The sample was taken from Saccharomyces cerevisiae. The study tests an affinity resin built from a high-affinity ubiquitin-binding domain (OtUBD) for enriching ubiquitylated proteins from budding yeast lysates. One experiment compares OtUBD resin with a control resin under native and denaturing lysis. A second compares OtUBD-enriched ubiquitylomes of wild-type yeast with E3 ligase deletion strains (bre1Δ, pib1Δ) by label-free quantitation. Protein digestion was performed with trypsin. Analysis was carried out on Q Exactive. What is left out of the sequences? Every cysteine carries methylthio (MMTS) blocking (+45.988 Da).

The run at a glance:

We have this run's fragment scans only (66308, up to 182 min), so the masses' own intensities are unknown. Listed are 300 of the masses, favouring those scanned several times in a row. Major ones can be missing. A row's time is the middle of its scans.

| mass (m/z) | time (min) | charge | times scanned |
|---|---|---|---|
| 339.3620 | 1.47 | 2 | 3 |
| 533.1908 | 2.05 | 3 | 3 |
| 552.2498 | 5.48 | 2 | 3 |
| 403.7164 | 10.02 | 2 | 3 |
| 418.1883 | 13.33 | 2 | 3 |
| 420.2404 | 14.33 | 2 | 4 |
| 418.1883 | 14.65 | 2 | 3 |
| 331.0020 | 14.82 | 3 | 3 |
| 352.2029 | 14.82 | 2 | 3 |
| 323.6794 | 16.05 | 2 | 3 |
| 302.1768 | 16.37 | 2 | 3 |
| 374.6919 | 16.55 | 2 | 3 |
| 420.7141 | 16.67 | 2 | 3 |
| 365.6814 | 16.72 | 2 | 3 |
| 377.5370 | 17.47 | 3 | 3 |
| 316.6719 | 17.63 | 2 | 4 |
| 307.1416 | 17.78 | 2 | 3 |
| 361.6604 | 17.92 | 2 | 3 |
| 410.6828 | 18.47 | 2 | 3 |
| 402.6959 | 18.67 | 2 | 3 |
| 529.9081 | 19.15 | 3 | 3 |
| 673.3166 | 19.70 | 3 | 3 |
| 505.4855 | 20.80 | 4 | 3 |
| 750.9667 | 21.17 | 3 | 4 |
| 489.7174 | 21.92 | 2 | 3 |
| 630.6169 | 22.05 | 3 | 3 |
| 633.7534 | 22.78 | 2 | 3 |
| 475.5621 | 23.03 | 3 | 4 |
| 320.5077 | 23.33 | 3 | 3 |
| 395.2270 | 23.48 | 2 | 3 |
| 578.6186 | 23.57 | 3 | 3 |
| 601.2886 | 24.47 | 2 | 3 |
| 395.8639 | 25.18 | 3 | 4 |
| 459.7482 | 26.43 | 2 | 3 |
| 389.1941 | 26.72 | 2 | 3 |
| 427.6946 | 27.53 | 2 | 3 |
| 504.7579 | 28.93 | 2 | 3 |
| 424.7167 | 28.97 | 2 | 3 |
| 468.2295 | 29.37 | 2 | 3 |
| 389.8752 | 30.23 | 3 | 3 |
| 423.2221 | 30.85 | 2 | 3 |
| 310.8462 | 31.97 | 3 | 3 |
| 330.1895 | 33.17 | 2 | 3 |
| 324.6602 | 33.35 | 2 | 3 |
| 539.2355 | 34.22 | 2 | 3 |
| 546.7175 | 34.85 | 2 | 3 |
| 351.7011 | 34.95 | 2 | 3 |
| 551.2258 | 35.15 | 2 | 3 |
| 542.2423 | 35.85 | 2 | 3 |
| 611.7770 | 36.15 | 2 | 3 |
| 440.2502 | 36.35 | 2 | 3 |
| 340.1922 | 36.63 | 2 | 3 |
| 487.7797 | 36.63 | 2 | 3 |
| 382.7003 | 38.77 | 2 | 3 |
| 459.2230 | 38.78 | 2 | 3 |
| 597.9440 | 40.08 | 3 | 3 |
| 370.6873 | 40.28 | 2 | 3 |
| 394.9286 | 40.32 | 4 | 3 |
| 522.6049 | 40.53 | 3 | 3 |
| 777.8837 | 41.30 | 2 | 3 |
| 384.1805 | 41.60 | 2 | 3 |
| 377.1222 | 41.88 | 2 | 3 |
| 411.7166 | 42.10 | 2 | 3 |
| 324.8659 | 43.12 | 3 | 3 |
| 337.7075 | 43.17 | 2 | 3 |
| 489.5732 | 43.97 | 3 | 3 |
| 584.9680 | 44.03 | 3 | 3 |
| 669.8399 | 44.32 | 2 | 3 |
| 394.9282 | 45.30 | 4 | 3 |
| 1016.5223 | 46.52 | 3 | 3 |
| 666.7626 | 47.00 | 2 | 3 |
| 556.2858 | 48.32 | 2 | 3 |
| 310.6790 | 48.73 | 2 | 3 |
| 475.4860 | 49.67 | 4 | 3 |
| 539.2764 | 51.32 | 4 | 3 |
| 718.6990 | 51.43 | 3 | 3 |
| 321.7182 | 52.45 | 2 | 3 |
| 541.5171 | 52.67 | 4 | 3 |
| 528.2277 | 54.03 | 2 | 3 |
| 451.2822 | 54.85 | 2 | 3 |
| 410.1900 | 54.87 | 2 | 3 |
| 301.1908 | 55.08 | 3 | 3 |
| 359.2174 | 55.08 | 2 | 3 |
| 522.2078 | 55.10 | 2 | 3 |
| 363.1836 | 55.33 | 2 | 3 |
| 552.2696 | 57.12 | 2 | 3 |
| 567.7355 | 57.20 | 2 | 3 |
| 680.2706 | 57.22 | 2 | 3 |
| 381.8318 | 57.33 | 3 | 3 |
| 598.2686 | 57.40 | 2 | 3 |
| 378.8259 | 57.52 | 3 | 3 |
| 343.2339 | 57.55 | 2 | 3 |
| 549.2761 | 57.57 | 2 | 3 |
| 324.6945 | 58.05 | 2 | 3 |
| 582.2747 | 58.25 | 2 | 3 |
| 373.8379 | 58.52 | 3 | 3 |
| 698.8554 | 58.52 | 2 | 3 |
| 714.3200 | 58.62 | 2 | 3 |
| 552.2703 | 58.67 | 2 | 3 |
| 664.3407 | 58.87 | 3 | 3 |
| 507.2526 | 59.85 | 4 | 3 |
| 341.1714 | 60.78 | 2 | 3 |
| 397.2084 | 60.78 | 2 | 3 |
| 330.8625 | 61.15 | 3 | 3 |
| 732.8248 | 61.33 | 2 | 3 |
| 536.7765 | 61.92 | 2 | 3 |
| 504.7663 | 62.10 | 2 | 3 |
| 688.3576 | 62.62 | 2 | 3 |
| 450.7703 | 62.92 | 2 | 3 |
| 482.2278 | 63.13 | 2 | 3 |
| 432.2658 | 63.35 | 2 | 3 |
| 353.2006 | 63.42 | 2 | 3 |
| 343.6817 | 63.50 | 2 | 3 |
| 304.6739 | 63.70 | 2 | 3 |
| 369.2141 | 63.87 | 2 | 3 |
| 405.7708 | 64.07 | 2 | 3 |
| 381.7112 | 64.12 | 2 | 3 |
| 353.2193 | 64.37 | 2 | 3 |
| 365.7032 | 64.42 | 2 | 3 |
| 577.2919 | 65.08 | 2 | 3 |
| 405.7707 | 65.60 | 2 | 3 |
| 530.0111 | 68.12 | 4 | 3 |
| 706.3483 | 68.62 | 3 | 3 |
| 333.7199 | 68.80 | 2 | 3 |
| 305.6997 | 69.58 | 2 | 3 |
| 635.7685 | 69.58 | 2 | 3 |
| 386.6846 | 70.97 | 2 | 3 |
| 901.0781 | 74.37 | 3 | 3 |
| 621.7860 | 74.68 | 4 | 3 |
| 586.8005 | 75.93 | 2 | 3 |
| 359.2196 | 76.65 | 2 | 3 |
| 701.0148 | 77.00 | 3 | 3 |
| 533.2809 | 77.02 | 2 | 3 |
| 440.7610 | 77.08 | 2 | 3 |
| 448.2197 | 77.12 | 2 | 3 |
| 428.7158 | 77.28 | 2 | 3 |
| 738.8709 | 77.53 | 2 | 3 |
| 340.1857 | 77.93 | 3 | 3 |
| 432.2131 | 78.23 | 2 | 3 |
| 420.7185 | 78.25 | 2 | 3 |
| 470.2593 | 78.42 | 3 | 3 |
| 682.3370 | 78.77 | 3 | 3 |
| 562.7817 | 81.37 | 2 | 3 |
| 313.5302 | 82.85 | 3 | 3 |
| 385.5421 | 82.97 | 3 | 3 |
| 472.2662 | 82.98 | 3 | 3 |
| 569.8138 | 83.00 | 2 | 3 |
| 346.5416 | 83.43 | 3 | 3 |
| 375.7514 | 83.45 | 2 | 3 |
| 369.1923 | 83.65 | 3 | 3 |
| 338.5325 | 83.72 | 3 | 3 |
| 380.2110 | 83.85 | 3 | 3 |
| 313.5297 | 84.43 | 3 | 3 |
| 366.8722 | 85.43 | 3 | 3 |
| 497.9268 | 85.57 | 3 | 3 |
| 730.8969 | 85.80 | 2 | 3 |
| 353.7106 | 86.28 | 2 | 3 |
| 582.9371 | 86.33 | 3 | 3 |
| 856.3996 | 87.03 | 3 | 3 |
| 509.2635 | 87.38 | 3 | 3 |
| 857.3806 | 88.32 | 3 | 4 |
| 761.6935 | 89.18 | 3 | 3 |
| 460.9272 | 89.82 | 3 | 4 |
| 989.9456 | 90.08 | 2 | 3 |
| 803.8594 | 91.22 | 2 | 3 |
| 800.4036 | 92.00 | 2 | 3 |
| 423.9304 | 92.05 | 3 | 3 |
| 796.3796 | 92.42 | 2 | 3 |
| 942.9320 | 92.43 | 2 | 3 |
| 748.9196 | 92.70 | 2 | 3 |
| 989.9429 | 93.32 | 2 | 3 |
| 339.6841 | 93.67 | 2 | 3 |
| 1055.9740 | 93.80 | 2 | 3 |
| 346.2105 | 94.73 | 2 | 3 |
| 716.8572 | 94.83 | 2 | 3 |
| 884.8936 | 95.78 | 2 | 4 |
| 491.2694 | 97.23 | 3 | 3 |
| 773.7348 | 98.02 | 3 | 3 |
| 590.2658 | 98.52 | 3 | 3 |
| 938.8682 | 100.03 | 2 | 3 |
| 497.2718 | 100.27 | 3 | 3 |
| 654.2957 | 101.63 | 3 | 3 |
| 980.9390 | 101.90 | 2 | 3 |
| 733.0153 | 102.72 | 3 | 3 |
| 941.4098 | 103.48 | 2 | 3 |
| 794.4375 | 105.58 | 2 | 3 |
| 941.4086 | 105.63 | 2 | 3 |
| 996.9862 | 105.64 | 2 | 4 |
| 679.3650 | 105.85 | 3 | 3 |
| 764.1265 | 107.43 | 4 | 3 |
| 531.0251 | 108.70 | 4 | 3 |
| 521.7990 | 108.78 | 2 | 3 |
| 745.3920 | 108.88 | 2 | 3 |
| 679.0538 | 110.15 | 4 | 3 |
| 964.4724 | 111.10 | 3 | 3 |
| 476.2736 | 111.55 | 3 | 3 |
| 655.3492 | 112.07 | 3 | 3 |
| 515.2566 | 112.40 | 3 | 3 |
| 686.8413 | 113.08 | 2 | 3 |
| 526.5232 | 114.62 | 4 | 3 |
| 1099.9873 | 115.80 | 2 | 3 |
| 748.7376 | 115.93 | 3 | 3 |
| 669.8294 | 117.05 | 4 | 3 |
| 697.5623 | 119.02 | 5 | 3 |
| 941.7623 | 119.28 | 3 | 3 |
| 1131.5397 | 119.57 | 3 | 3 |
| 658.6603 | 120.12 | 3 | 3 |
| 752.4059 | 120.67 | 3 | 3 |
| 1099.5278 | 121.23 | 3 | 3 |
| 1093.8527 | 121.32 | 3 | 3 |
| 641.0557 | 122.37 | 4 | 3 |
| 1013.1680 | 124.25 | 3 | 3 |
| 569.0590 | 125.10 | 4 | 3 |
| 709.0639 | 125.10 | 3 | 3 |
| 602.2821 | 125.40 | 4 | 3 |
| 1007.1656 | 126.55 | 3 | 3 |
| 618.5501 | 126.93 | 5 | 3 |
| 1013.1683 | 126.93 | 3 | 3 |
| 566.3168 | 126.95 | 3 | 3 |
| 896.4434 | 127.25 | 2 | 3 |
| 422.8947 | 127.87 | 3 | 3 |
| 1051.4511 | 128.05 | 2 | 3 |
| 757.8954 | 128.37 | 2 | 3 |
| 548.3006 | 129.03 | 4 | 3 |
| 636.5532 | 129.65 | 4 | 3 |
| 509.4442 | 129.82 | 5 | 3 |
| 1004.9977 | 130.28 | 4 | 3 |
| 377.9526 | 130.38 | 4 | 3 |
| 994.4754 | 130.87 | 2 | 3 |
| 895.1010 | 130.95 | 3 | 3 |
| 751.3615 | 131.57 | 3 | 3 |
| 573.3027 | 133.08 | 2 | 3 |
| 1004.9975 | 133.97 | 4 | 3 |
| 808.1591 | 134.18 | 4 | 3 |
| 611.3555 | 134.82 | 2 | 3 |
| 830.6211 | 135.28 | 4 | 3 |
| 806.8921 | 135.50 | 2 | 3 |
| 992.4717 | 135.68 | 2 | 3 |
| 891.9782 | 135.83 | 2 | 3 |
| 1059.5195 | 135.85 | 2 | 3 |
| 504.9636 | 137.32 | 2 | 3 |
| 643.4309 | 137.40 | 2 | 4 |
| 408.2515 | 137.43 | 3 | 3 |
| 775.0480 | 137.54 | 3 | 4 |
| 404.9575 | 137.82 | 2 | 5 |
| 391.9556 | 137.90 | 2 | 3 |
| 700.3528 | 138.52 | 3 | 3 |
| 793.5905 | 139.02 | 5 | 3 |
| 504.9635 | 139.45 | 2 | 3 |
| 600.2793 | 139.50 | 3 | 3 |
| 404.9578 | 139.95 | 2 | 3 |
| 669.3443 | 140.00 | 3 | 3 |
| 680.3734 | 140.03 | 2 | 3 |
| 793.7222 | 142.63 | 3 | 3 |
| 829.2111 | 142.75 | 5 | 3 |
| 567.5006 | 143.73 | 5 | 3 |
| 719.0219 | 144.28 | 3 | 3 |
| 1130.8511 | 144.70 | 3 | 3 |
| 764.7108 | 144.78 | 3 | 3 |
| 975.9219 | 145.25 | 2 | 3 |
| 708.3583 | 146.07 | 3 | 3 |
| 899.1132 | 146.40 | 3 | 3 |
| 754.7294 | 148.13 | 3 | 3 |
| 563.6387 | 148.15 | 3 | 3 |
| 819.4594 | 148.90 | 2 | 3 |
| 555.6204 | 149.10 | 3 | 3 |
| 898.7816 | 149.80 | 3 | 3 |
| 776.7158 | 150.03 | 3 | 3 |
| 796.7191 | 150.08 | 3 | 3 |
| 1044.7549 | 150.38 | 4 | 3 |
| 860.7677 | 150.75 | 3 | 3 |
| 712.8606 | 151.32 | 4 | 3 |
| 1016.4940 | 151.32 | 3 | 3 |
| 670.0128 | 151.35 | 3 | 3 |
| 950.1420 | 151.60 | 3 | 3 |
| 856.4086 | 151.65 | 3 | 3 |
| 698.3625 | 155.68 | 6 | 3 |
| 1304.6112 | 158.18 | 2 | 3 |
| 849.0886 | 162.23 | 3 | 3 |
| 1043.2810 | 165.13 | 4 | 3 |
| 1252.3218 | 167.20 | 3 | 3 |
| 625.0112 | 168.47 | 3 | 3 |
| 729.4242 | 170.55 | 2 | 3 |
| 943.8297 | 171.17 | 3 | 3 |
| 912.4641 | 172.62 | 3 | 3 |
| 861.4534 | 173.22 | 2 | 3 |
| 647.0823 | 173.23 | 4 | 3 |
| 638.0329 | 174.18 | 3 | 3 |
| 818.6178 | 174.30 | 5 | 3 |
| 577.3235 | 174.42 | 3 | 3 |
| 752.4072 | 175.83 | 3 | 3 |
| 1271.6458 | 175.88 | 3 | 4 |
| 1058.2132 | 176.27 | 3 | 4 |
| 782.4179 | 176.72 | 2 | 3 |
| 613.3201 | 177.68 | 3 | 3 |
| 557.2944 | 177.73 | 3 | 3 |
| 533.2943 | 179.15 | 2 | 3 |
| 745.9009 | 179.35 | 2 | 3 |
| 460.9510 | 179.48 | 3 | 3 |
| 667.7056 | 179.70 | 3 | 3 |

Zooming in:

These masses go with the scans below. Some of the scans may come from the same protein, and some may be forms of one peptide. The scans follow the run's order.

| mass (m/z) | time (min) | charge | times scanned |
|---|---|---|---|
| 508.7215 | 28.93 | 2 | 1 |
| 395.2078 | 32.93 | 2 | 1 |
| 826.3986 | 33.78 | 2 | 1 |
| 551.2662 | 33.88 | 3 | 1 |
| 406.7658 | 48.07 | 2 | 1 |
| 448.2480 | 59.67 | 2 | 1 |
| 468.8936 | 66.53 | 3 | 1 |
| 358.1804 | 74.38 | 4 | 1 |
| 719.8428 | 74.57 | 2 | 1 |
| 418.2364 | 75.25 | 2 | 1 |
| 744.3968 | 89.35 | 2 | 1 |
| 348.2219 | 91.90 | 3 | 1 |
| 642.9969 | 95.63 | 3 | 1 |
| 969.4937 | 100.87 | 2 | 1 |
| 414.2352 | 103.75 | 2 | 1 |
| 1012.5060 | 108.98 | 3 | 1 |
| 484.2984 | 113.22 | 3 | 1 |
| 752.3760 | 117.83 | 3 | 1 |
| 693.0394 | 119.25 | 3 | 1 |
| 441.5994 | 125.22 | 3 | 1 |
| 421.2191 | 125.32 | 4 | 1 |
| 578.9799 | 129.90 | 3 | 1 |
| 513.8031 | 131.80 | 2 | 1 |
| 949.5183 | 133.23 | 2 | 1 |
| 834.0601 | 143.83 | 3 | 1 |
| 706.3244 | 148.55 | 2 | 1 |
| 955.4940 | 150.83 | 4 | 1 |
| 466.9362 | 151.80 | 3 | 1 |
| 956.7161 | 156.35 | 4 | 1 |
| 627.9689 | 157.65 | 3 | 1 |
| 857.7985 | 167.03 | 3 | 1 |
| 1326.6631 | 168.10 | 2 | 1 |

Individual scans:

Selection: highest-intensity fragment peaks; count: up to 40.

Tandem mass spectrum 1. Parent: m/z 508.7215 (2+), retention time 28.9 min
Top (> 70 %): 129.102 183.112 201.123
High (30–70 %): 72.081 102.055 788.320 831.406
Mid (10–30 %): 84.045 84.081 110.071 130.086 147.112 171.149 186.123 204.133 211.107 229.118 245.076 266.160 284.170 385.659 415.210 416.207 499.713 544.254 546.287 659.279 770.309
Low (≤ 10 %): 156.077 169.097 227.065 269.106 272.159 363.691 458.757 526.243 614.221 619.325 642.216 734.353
Peak identities:
147.112	y1 +K
284.170	y2 +H
415.210	y3 +M
544.254	y4 +E
659.279	y5 +D
788.320	y6 +E
229.118	b2 +EV
129.102	y1-H2O
130.086	y1-NH3
266.160	y2-H2O
526.243	y4-H2O
770.309	y6-H2O
385.659	y6-H2O^2+
211.107	b2-H2O
102.055	a1
201.123	a2
499.713	prec-H2O^2+
227.065	int. ED-H2O
245.076	int. ED
269.106	int. MH
72.081	imm V
84.045	imm E-H2O
84.081	imm K-NH3
110.071	imm H
Assignment: EVEDEMHK (99%)
Protein: Tubulin beta chain (TUB2, P02557)

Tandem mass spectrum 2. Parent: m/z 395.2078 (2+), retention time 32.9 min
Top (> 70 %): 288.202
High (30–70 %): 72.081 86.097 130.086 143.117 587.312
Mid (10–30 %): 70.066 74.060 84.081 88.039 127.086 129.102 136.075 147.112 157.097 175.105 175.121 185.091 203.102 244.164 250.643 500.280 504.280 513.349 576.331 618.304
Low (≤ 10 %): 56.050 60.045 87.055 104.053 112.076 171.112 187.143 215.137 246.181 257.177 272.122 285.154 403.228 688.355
Peak identities:
175.121	y1 +R
288.202	y2 +I
403.228	y3 +D
500.280	y4 +P
250.643	y4^2+
587.312	y5 +S
688.355	y6 +T
203.102	b2 +TT
285.154	y5-H2O^2+
185.091	b2-H2O
272.122	b3-H2O
74.060	a1
175.105	a2
60.045	imm S
70.066	imm P
86.097	imm L/I
88.039	imm D
Assignment: TTSPDIR (99%)
Protein: ERAD-associated E3 ubiquitin-protein ligase HRD1 (HRD1, Q08109)

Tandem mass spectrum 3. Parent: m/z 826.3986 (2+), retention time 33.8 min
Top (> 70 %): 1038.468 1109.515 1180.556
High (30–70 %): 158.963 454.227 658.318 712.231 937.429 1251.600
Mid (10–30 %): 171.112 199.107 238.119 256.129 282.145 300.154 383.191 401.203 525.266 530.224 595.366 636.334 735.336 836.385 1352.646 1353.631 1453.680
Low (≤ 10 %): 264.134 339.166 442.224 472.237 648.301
Peak identities:
648.301	y6
735.336	y7 +S
836.385	y8 +T
937.429	y9 +T
1038.468	y10 +T
1109.515	y11 +A
1180.556	y12 +A
1251.600	y13 +A
1352.646	y14 +T
1453.680	y15 +T
199.107	b2 +TP
300.154	b3 +T
401.203	b4 +T
472.237	b5 +A
282.145	b3-H2O
383.191	b4-H2O
454.227	b5-H2O
525.266	b6-H2O
171.112	a2
Assignment: TPTTAAATTTSSNANSR (99%)
Protein: General negative regulator of transcription subunit 3 (NOT3, P06102)

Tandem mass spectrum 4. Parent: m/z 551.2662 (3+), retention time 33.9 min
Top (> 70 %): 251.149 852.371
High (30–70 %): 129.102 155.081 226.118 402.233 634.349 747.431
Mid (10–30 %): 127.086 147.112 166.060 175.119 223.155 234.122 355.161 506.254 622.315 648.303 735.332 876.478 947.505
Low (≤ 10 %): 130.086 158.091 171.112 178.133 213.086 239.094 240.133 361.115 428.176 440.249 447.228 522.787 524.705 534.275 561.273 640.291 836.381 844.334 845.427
The same neutral mass as scan 3, in a different charge state and at about the same time. Shared peaks include scan 3's y6, y7 and y8.
Peak identities:
175.119	y1 +R
447.228	y4 +ANS
561.273	y5 +N
648.303	y6 +S
735.332	y7 +S
836.381	y8 +T
158.091	y1-NH3
171.112	a2
Assignment: TPTTAAATTTSSNANSR (90%)
Protein: General negative regulator of transcription subunit 3 (NOT3, P06102)
Likely also present: GPAELKETTR, charge 2, m/z 551.30; its peaks: b2 155.081, b3 226.118, b4 355.161, y4 506.254, y5 634.349, y6 747.431, y7 876.478, y8 947.505

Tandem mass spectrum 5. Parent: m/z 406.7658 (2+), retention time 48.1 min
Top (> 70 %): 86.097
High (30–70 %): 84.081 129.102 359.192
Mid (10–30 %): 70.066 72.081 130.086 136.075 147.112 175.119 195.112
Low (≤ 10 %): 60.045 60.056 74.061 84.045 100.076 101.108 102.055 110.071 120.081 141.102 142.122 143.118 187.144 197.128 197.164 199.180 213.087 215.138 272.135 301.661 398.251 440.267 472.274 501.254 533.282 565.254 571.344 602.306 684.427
Peak identities:
147.112	y1 +K
359.192	y3 +PD
472.274	y4 +I
571.344	y5 +V
684.427	y6 +I
129.102	y1-H2O
130.086	y1-NH3
101.108	a1
398.251	prec-NH3^2+
213.087	int. PD
70.066	imm P
72.081	imm V
84.081	imm K-NH3
86.097	imm L/I
Assignment: KIVIPDK (99%)
Protein: ERAD-associated E3 ubiquitin-protein ligase HRD1 (HRD1, Q08109)

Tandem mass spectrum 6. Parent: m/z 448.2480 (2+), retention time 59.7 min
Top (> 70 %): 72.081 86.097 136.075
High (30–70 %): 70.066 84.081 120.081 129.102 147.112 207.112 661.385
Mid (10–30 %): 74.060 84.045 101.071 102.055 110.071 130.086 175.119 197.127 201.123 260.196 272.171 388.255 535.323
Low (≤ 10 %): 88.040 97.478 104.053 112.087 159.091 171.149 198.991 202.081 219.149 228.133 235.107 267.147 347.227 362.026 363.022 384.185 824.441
Peak identities:
147.112	y1 +K
260.196	y2 +L
347.227	y3 +S
661.385	y6 +SNI
824.441	y7 +Y
235.107	b2 +AY
129.102	y1-H2O
130.086	y1-NH3
207.112	a2
201.123	int. IS
202.081	int. SN
228.133	int. NI
84.081	imm K-NH3
86.097	imm L/I
136.075	imm Y
Assignment: AYSNISLK (99%)
Protein: General negative regulator of transcription subunit 3 (NOT3, P06102)

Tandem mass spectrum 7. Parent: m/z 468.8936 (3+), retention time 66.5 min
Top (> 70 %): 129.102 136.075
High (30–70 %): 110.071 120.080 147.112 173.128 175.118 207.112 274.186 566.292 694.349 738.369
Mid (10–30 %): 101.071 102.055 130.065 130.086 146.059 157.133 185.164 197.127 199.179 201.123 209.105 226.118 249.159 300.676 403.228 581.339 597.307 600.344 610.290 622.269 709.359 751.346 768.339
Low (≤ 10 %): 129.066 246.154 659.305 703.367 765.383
Peak identities:
175.118	y1 +R
274.186	y2 +V
403.228	y3 +E
566.292	y4 +Y
694.349	y6 +GA
765.383	y7 +A
209.105	b2 +AH
768.339	b8
622.269	b6-H2O
102.055	imm E
110.071	imm H
136.075	imm Y
Assignment: AHGWTSAGAYEVR (99%)
Protein: Oxysterol-binding protein homolog 1 (SWH1, P35845)

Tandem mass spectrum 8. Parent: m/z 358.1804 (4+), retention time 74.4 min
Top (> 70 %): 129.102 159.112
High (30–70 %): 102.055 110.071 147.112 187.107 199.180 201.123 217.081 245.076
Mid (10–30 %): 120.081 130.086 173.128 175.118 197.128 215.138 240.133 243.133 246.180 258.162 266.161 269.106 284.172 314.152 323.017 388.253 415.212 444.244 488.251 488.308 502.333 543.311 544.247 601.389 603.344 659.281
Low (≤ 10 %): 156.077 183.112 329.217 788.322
Compared with scan 1, this peptide measures about 413.26 Da heavier. Recurring here: scan 1's y1, y2, y3, y4, y5 and y6.
Peak identities:
147.112	y1 +K
284.172	y2 +H
415.212	y3 +M
544.247	y4 +E
659.281	y5 +D
788.322	y6 +E
187.107	b2 +VS
543.311	b5 +VKE
129.102	y1-H2O
130.086	y1-NH3
266.161	y2-H2O
159.112	a2
444.244	int. SVKE
102.055	imm E
110.071	imm H
Assignment: VSVKEVEDEMHK (99%)
Protein: Tubulin beta chain (TUB2, P02557)

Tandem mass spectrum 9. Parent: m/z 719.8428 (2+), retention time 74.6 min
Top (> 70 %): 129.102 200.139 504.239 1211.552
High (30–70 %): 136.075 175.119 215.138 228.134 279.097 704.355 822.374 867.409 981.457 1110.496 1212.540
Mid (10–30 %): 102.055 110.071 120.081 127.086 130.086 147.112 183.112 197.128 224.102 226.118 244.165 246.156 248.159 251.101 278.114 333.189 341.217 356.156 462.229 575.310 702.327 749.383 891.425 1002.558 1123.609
Peak identities:
175.119	y1 +R
333.189	y3 +TG
462.229	y4 +E
575.310	y5 +I
704.355	y6 +E
867.409	y7 +Y
981.457	y8 +N
1110.496	y9 +E
1211.552	y10 +T
228.134	b2 +NL
200.139	a2
197.128	int. LT-H2O
215.138	int. LT
278.114	int. NY
102.055	imm E
136.075	imm Y
Assignment: NLTENYEIETGR (99%)
Protein: Putative guanine nucleotide-exchange factor SED4 (SED4, P25365)

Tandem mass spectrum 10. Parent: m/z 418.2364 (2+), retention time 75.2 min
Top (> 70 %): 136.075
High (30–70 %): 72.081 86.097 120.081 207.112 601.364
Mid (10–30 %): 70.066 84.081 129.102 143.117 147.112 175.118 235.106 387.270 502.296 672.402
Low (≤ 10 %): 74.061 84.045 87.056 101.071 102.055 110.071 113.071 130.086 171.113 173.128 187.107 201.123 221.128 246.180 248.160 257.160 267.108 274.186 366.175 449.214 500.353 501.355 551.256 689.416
Peak identities:
175.118	y1 +R
274.186	y2 +V
387.270	y3 +L
502.296	y4 +D
601.364	y5 +V
672.402	y6 +A
235.106	b2 +YA
257.160	y2-NH3
207.112	a2
143.117	int. AV-CO
171.113	int. AV
72.081	imm V
86.097	imm L/I
136.075	imm Y
Assignment: YAVDLVR (99%)
Protein: Methylenetetrahydrofolate reductase 1 (MET12, P46151)

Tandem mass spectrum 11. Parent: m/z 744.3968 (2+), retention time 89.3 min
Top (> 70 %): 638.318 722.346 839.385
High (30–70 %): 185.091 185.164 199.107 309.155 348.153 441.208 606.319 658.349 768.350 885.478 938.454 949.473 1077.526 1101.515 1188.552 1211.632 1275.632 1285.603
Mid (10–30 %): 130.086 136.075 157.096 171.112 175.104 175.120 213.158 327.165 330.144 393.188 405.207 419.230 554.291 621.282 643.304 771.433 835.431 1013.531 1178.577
Peak identities:
175.120	y1 +R
393.188	y3 +AM(+15.99)
722.346	y6 +DTL
835.431	y7 +I
949.473	y8 +N
1077.526	y9 +Q
1178.577	y10 +T
1275.632	y11 +P
638.318	y11^2+
213.158	b2 +IV
658.349	y6-CH4SO
771.433	y7-CH4SO
885.478	y8-CH4SO
1013.531	y9-CH4SO
1211.632	y11-CH4SO
606.319	y11-CH4SO^2+
185.164	a2
309.155	int. PTQ-H2O
327.165	int. PTQ
441.208	int. PTQN
554.291	int. PTQNI
Assignment: IVPTQNIDTLAM(+15.99)R (99%)
Protein: ERAD-associated E3 ubiquitin-protein ligase HRD1 (HRD1, Q08109)

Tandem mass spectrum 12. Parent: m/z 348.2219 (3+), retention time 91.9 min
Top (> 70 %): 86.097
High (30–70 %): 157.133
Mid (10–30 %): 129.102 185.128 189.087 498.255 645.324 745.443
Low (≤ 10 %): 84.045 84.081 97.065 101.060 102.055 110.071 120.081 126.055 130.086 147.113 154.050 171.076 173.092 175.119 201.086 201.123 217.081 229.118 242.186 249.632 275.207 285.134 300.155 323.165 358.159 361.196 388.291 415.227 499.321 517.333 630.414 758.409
Peak identities:
147.113	y1 +K
275.207	y2 +K
388.291	y3 +L
517.333	y4 +E
630.414	y5 +I
745.443	y6 +D
185.128	b2 +IA
129.102	y1-H2O
130.086	y1-NH3
499.321	y4-H2O
157.133	a2
201.123	int. ID-CO
229.118	int. ID
242.186	int. LK
300.155	int. AID
358.159	int. DIE
84.045	imm E-H2O
84.081	imm K-NH3
86.097	imm L/I
102.055	imm E
Assignment: IAIDIELKK (99%)
Protein: Oxysterol-binding protein homolog 1 (SWH1, P35845)

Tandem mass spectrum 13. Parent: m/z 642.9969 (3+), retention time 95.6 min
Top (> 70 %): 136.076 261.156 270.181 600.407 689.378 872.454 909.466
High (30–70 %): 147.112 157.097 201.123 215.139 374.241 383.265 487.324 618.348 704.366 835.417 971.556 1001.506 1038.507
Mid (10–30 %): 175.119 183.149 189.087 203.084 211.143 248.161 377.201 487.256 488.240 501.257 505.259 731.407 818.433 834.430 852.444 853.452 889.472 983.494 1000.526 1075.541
Peak identities:
147.112	y1 +K
248.161	y2 +T
377.201	y3 +E
505.259	y4 +Q
618.348	y5 +I
689.378	y6 +A
852.444	y7 +Y
909.466	y8 +G
1038.507	y9 +E
189.087	b2 +TS
731.407	b7
818.433	b8 +S
889.472	b9 +A
1075.541	b11 +EG
487.256	y4-H2O
488.240	y4-NH3
834.430	y7-H2O
835.417	y7-NH3
872.454	b9-NH3
183.149	int. PI-CO
211.143	int. PI
136.076	imm Y
853.452	y7 13C
Assignment: TSGKPIFSAEGYAIQETK (99%)
Protein: Glycerol kinase (GUT1, P32190)

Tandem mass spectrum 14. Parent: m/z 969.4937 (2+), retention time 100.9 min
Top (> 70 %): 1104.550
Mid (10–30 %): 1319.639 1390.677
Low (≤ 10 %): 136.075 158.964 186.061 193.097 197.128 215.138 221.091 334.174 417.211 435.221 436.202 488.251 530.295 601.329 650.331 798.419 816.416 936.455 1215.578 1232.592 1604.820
Peak identities:
436.202	y4
650.331	y6 +TL
936.455	y9 +TNA
1104.550	y11 +PA
1232.592	y12 +Q
1319.639	y13 +S
1390.677	y14 +A
1604.820	y16 +TL
221.091	b2 +GY
334.174	b3 +L
435.221	b4 +T
1215.578	y12-NH3
417.211	b4-H2O
530.295	b5-H2O
601.329	b6-H2O
816.416	b8-H2O
193.097	a2
197.128	int. LT-H2O
215.138	int. LT
136.075	imm Y
Assignment: GYLTLASQPATNATLSSDK (99%)
Protein: Methylenetetrahydrofolate reductase 1 (MET12, P46151)

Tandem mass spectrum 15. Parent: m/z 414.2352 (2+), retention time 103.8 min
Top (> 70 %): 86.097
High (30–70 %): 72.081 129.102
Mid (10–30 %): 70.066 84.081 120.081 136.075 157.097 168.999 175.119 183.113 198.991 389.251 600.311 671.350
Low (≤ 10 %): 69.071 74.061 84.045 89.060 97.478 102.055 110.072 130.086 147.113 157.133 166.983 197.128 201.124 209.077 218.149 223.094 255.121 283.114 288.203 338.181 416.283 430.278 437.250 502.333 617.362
Peak identities:
175.119	y1 +R
288.203	y2 +L
389.251	y3 +T
502.333	y4 +L
617.362	y5 +D
84.045	a1
183.113	a2
72.081	imm V
74.061	imm T
86.097	imm L/I
Assignment: (-17.03)-QVDLTLR (99%)
Protein: Histidine permease (HIP1, P06775)

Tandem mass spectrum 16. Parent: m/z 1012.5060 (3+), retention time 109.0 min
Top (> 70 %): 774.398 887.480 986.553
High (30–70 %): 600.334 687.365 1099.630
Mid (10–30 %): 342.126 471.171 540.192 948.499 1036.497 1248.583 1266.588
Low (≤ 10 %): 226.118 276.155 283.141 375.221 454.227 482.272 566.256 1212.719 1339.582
Peak identities:
276.155	y2 +EK
375.221	y3 +V
600.334	y5 +PQ
687.365	y6 +S
774.398	y7 +S
887.480	y8 +I
986.553	y9 +V
1099.630	y10 +I
1212.719	y11 +L
1266.588	b12
566.256	b6-H2O
1248.583	b12-H2O
226.118	int. PQ
283.141	int. PAN
342.126	int. PED
454.227	int. PQVE
471.171	int. PEDE
482.272	int. PANAK
Assignment: ETPANAKPQEEAPEDESLIVISSPQVEK (90%)
Protein: Oxysterol-binding protein homolog 1 (SWH1, P35845)

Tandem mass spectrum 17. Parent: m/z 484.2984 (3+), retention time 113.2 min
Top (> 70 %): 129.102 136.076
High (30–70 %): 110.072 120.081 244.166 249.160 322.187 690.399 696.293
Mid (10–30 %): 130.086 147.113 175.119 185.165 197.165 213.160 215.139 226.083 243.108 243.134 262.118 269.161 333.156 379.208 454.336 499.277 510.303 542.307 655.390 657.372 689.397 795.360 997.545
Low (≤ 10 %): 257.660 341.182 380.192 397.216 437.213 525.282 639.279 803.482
Peak identities:
269.161	y2 +HI
397.216	y3 +Q
510.303	y4 +I
657.372	y5 +F
997.545	y8 +PDK
499.277	y8^2+
454.336	b4
379.208	y3-H2O
380.192	y3-NH3
110.072	imm H
120.081	imm F
Assignment: KIVIPDKFIQHI (90%)
Protein: ERAD-associated E3 ubiquitin-protein ligase HRD1 (HRD1, Q08109)

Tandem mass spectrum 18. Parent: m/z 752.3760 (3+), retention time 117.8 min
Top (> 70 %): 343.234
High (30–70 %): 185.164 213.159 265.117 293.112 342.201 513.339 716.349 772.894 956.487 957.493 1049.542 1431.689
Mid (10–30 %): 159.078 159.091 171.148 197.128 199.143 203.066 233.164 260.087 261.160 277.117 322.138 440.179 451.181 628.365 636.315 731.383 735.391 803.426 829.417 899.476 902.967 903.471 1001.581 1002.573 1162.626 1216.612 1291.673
Peak identities:
343.234	y3 +PVK
513.339	y5 +GI
628.365	y6 +N(+0.98)
1216.612	y11
1431.689	y13 +TN
716.349	y13^2+
772.894	y14^2+ +I
902.967	y16^2+ +FL
159.078	b2 +SA
322.138	b3 +Y
451.181	b4 +E
440.179	int. YEF
903.471	y16^2+ 13C
Assignment: SAYEFLITNSDEKEN(+0.98)GIPVK (90%)
Protein: ERAD-associated E3 ubiquitin-protein ligase HRD1 (HRD1, Q08109)

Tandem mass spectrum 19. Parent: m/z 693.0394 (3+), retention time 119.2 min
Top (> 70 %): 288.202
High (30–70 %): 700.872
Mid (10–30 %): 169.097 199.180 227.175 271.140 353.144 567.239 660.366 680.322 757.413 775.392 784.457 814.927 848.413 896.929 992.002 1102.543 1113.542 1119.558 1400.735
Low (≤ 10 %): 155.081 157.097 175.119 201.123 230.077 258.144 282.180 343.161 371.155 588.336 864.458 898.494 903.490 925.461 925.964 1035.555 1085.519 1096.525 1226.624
Peak identities: -
Assignment: no reliable match

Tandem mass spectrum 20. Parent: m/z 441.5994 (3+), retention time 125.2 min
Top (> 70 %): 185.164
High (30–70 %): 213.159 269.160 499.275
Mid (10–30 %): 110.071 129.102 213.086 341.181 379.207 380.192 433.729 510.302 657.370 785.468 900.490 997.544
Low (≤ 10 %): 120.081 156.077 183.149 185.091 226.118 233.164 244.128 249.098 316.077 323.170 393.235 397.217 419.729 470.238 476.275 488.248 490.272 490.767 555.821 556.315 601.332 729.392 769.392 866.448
Compared with scan 17, this peptide measures about 128.10 Da lighter. The peaks in common include that scan's y2, y3, y4, y5, y8 and y8^2+.
Peak identities:
269.160	y2 +HI
397.217	y3 +Q
510.302	y4 +I
657.370	y5 +F
785.468	y6 +K
393.235	y6^2+
900.490	y7 +D
997.544	y8 +P
499.275	y8^2+
555.821	y9^2+ +I
213.159	b2 +IV
379.207	y3-H2O
380.192	y3-NH3
490.272	y8-H2O^2+
490.767	y8-NH3^2+
185.164	a2
185.091	int. PD-CO
213.086	int. PD
244.128	int. DK
341.181	int. PDK
488.248	int. PDKF
601.332	int. PDKFI
729.392	int. PDKFIQ
110.071	imm H
120.081	imm F
Assignment: IVIPDKFIQHI (99%)
Protein: ERAD-associated E3 ubiquitin-protein ligase HRD1 (HRD1, Q08109)

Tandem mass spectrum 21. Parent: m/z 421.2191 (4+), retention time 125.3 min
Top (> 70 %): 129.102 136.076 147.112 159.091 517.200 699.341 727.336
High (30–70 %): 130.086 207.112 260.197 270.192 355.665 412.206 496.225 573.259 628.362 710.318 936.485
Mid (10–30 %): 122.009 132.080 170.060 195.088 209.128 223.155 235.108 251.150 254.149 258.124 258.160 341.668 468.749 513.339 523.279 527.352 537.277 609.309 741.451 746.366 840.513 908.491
Peak identities:
147.112	y1 +K
260.197	y2 +L
496.225	y4 +SC
609.309	y5 +L
746.366	y6 +H
270.192	b2 +RL
573.259	b5 +PCG
710.318	b6 +H
355.665	b6^2+
412.206	b7^2+ +I
936.485	b8 +L
468.749	b8^2+
537.277	b9^2+ +H
129.102	y1-H2O
130.086	y1-NH3
908.491	a8
Assignment: RLPCGHILHLSCLK (99%)
Protein: ERAD-associated E3 ubiquitin-protein ligase HRD1 (HRD1, Q08109)

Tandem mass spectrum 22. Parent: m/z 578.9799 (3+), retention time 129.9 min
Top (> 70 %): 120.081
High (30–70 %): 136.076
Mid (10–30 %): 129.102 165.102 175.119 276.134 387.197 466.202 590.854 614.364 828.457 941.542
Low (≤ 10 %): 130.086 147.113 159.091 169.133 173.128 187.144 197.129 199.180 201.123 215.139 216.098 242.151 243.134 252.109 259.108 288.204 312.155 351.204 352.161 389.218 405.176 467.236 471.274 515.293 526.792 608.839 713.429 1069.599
Peak identities:
175.119	y1 +R
387.197	y3 +PD
515.293	y4 +K
614.364	y5 +V
713.429	y6 +V
828.457	y7 +D
941.542	y8 +I
471.274	y8^2+
1069.599	y9 +Q
608.839	y10^2+ +F
276.134	b2 +FQ
405.176	b3 +E
526.792	y9-NH3^2+
259.108	b2-NH3
215.139	int. EL-CO
242.151	int. QI
243.134	int. EL
389.218	int. LFQ
120.081	imm F
Assignment: FQELFQIDVVKPDR at M+1 (99%)
Protein: Histone transcription regulator 3 (HIR3, P47171)

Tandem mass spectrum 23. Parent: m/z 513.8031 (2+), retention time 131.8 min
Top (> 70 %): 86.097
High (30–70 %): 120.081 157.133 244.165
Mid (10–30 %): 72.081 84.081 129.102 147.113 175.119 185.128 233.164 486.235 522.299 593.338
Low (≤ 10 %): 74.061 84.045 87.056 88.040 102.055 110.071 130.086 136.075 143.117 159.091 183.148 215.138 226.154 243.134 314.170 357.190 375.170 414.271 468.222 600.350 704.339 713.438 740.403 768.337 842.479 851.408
Peak identities:
147.113	y1 +K
244.165	y2 +P
414.271	y4 +GI
600.350	y5 +W
713.438	y6 +L
842.479	y7 +E
185.128	b2 +AL
314.170	b3 +E
129.102	y1-H2O
130.086	y1-NH3
226.154	y2-H2O
157.133	a2
215.138	int. LE-CO
243.134	int. LE
357.190	int. LWG
486.235	int. ELWG
84.045	imm E-H2O
84.081	imm K-NH3
86.097	imm L/I
102.055	imm E
159.091	imm W
Assignment: ALELWGIPK (99%)
Protein: Methylenetetrahydrofolate reductase 1 (MET12, P46151)

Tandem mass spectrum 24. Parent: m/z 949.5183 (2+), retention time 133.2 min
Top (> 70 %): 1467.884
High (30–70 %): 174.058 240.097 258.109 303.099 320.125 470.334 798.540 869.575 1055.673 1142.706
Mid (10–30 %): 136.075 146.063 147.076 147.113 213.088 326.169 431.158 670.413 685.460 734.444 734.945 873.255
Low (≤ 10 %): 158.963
Peak identities:
147.113	y1 +K
470.334	y4 +PLL
685.460	y6 +SK
798.540	y7 +I
869.575	y8 +A
1055.673	y10 +SV
1142.706	y11 +S
1467.884	y14 +PDL
734.444	y14^2+
174.058	b1 +(+42.01)-M
303.099	b2 +E
431.158	b3 +Q
146.063	a1
213.088	int. PD
240.097	int. EQ-H2O
258.109	int. EQ
326.169	int. PDL
734.945	y14^2+ 13C
Assignment: (+42.01)-MEQPDLSSVAISKPLLK (99%)
Protein: Oxysterol-binding protein homolog 1 (SWH1, P35845)

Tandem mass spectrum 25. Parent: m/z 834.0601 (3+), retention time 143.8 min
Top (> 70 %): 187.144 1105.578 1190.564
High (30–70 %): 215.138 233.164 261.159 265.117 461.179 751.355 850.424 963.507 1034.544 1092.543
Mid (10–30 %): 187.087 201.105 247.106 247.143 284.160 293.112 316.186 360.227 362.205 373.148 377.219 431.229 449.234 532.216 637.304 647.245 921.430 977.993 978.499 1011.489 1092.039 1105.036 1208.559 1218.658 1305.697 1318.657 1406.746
Peak identities:
921.430	y8
1190.564	y11 +PAT
1318.657	y12 +K
1011.489	y19^2+
293.112	b2 +EY
187.087	y3-NH3^2+
461.179	b3-H2O
532.216	b4-H2O
647.245	b5-H2O
265.117	a2
373.148	int. WAD
Assignment: EYWADVVDGFKPATSPAFENEK (60%)
Protein: Histidine permease (HIP1, P06775), if the peptide is right

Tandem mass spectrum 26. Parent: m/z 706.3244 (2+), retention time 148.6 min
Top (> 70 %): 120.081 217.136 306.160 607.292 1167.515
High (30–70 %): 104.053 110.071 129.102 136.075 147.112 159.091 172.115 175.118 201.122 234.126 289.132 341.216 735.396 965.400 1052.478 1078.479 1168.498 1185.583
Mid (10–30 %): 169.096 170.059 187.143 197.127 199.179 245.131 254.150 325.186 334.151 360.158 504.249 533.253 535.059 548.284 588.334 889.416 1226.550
Peak identities:
147.112	y1 +K
607.292	y5
965.400	y8 +DNE
1078.479	y9 +L
334.151	b2 +WF
129.102	y1-H2O
360.158	y6-NH3^2+
306.160	a2
120.081	imm F
159.091	imm W
Assignment: WFLDNEPLCTK (75%)
Protein: Glycerol kinase (GUT1, P32190), if the peptide is right

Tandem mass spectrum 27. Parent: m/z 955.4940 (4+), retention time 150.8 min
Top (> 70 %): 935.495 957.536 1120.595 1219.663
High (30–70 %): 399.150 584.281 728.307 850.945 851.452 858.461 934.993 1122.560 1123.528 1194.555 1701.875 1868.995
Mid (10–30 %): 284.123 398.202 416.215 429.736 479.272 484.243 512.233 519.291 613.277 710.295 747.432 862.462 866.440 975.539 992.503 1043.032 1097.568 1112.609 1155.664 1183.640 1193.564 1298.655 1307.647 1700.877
Peak identities: -
Assignment: unassigned

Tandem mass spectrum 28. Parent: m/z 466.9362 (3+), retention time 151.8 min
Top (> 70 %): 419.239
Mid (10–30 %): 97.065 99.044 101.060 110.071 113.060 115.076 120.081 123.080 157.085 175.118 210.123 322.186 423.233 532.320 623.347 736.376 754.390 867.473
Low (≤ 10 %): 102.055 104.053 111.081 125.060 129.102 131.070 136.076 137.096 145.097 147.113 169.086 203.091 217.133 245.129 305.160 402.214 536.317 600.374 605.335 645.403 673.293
Peak identities:
175.118	y1 +R
322.186	y2 +F
419.239	y3 +P
210.123	y3^2+
532.320	y4 +I
645.403	y5 +L
423.233	b4
536.317	b5 +L
623.347	b6 +S
754.390	b7 +M
867.473	b8 +L
305.160	y2-NH3
402.214	y3-NH3
605.335	b6-H2O
736.376	b7-H2O
145.097	a2
245.129	int. ML
104.053	imm M
110.071	imm H
120.081	imm F
Assignment: TALHLSMLIPFR (99%)
Protein: ERAD-associated E3 ubiquitin-protein ligase HRD1 (HRD1, Q08109)

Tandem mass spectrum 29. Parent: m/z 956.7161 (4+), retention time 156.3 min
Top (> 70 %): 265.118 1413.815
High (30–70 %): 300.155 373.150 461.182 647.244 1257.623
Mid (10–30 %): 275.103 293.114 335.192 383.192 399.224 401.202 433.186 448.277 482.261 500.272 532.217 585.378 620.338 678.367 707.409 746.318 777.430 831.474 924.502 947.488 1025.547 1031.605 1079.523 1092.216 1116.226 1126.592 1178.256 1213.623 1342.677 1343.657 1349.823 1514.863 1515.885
Peak identities:
335.192	y3 +TSK
448.277	y4 +L
678.367	y6 +TE
777.430	y7 +V
924.502	y8 +F
1025.547	y9 +T
1126.592	y10 +T
1213.623	y11 +S
1342.677	y12 +E
1079.523	y19^2+
1257.623	y23^2+
1092.216	y30^3+
293.114	b2 +EY
275.103	b2-H2O
461.182	b3-H2O
532.217	b4-H2O
647.244	b5-H2O
746.318	b6-H2O
265.118	a2
373.150	int. WAD
Assignment: EYWADVVDGFKPATSPAFENEKESTTFVTELTSK (90%)
Protein: Histidine permease (HIP1, P06775)

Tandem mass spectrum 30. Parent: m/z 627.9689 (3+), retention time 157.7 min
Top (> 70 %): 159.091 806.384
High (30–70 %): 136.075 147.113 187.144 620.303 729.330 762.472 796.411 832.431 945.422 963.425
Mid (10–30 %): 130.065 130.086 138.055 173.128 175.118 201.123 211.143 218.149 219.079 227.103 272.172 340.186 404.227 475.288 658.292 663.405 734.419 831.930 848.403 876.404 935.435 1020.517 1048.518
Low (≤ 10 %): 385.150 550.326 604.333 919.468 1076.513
Peak identities:
147.113	y1 +K
218.149	y2 +A
404.227	y3 +W
620.303	y5 +SE
806.384	y6 +W
919.468	y7 +I
658.292	b5
729.330	b6 +A
876.404	b7 +F
963.425	b8 +S
1076.513	b9 +I
130.086	y1-NH3
201.123	y2-NH3
945.422	b8-H2O
848.403	a7
935.435	a8
1048.518	a9
159.091	imm W
Assignment: AWRDEAFSIWSEWAK (99%)
Protein: Methylenetetrahydrofolate reductase 1 (MET12, P46151)

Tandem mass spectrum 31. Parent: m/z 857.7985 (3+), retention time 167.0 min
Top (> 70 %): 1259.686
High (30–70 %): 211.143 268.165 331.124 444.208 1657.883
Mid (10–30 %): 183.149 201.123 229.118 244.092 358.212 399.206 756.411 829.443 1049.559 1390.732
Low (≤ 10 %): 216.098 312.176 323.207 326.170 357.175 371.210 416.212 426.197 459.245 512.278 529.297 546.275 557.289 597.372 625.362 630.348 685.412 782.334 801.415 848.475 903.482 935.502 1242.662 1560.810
Peak identities:
312.176	y2 +HR
459.245	y3 +F
685.412	y5 +LL
848.475	y6 +Y
935.502	y7 +S
1049.559	y8 +N
1259.686	y10 +PI
630.348	y10^2+
1390.732	y11 +M
1560.810	y13 +GL
1657.883	y14 +P
829.443	y14^2+
201.123	b2 +IS
444.208	b4 +QD
557.289	b5 +L
1242.662	y10-NH3
426.197	b4-H2O
416.212	a4
529.297	a5
183.149	int. LP-CO
211.143	int. LP
216.098	int. SQ
229.118	int. DL
244.092	int. QD
268.165	int. PGL
326.170	int. DLP
331.124	int. SQD
357.175	int. QDL
358.212	int. PLF
399.206	int. PGLM
Assignment: ISQDLPLFPGLMPINSYLLFHR (99%)
Protein: Methylenetetrahydrofolate reductase 1 (MET12, P46151)

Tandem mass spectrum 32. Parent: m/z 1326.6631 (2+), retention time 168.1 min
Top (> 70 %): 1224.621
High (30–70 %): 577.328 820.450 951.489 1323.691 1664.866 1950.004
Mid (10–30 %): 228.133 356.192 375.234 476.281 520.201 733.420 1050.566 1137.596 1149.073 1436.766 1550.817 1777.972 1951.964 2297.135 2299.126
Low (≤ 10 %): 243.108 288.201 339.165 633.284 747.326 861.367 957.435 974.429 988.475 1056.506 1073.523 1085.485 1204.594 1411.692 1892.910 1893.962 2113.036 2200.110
Peak identities:
288.201	y2 +LR
375.234	y3 +S
476.281	y4 +T
577.328	y5 +T
733.420	y7 +GV
820.450	y8 +S
951.489	y9 +M
1050.566	y10 +V
1137.596	y11 +S
1224.621	y12 +S
1323.691	y13 +V
1436.766	y14 +L
1550.817	y15 +N
1664.866	y16 +N
1950.004	y19 +GDL
2113.036	y20 +Y
2200.110	y21 +S
2297.135	y22 +P
1149.073	y22^2+
228.133	b2 +LN
356.192	b3 +Q
988.475	b9
1204.594	y23-NH3^2+
339.165	b3-NH3
1085.485	b10-NH3
1411.692	b13-NH3
243.108	int. NQ
520.201	int. PSYGD
633.284	int. PSYGDL
Assignment: LNQPSYGDLNNLVSSVMSGVTTSLR (99%)
Protein: Tubulin beta chain (TUB2, P02557)

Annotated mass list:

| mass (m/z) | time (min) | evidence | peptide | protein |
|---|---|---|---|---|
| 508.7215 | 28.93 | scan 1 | EVEDEMHK | TUB2 |
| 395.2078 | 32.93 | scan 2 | TTSPDIR | HRD1 |
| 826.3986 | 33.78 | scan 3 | TPTTAAATTTSSNANSR | NOT3 |
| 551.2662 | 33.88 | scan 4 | TPTTAAATTTSSNANSR | NOT3 |
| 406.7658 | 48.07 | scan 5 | KIVIPDK | HRD1 |
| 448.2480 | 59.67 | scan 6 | AYSNISLK | NOT3 |
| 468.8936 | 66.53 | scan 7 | AHGWTSAGAYEVR | SWH1 |
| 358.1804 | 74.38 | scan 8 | VSVKEVEDEMHK | TUB2 |
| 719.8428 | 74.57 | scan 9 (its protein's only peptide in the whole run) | NLTENYEIETGR | SED4 (rests on one peptide) |
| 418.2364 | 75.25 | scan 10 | YAVDLVR | MET12 |
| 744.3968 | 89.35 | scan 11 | IVPTQNIDTLAM(+15.99)R | HRD1 |
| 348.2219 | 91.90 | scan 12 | IAIDIELKK | SWH1 |
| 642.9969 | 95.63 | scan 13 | TSGKPIFSAEGYAIQETK | GUT1 |
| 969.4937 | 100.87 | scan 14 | GYLTLASQPATNATLSSDK | MET12 |
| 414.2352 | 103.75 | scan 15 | (-17.03)-QVDLTLR | HIP1 |
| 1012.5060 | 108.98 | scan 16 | ETPANAKPQEEAPEDESLIVISSPQVEK | SWH1 |
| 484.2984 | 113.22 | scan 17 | KIVIPDKFIQHI | HRD1 |
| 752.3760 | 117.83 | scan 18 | SAYEFLITNSDEKEN(+0.98)GIPVK | HRD1 |
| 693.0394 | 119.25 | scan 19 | no label | - |
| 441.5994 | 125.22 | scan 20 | IVIPDKFIQHI | HRD1 |
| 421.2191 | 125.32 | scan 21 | RLPCGHILHLSCLK | HRD1 |
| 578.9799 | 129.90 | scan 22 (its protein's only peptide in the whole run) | FQELFQIDVVKPDR at M+1 | HIR3 (rests on one peptide) |
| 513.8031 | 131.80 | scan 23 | ALELWGIPK | MET12 |
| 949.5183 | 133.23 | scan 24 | (+42.01)-MEQPDLSSVAISKPLLK | SWH1 |
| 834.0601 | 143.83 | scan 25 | EYWADVVDGFKPATSPAFENEK (uncertain) | HIP1, if the peptide is right |
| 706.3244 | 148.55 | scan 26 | WFLDNEPLCTK (uncertain) | GUT1, if the peptide is right |
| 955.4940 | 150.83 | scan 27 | no label | - |
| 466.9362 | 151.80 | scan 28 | TALHLSMLIPFR | HRD1 |
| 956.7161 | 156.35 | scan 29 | EYWADVVDGFKPATSPAFENEKESTTFVTELTSK | HIP1 |
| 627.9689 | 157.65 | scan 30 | AWRDEAFSIWSEWAK | MET12 |
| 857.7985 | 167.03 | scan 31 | ISQDLPLFPGLMPINSYLLFHR | MET12 |
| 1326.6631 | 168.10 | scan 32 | LNQPSYGDLNNLVSSVMSGVTTSLR | TUB2 |

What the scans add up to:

- Scans 1, 8 and 32: 3 peptides of Tubulin beta chain (TUB2, P02557). These scans cover residues 217-241 and 321-332 of its 457 residues.
- Scans 2, 5, 11, 17, 18, 20, 21 and 28: 8 peptides of ERAD-associated E3 ubiquitin-protein ligase HRD1 (HRD1, Q08109). These scans cover residues 283-294, 374-387, 451-470, 499-518 and 540-551 of its 551 residues.
- Scans 3, 4 and 6: 2 peptides of General negative regulator of transcription subunit 3 (NOT3, P06102). These scans cover residues 102-109 and 431-447 of its 836 residues.
- Scans 7, 12, 16 and 24: 4 peptides of Oxysterol-binding protein homolog 1 (SWH1, P35845). These scans cover residues 1-17, 251-259, 740-767 and 1000-1012 of its 1188 residues.
- Scans 10, 14, 23, 30 and 31: 5 peptides of Methylenetetrahydrofolate reductase 1 (MET12, P46151). These scans cover residues 129-135, 208-229, 441-449, 494-512 and 600-614 of its 657 residues.
- Scans 15 and 29: 2 peptides of Histidine permease (HIP1, P06775). These scans cover residues 9-42 and 572-578 of its 603 residues. Scan 25 may belong here too.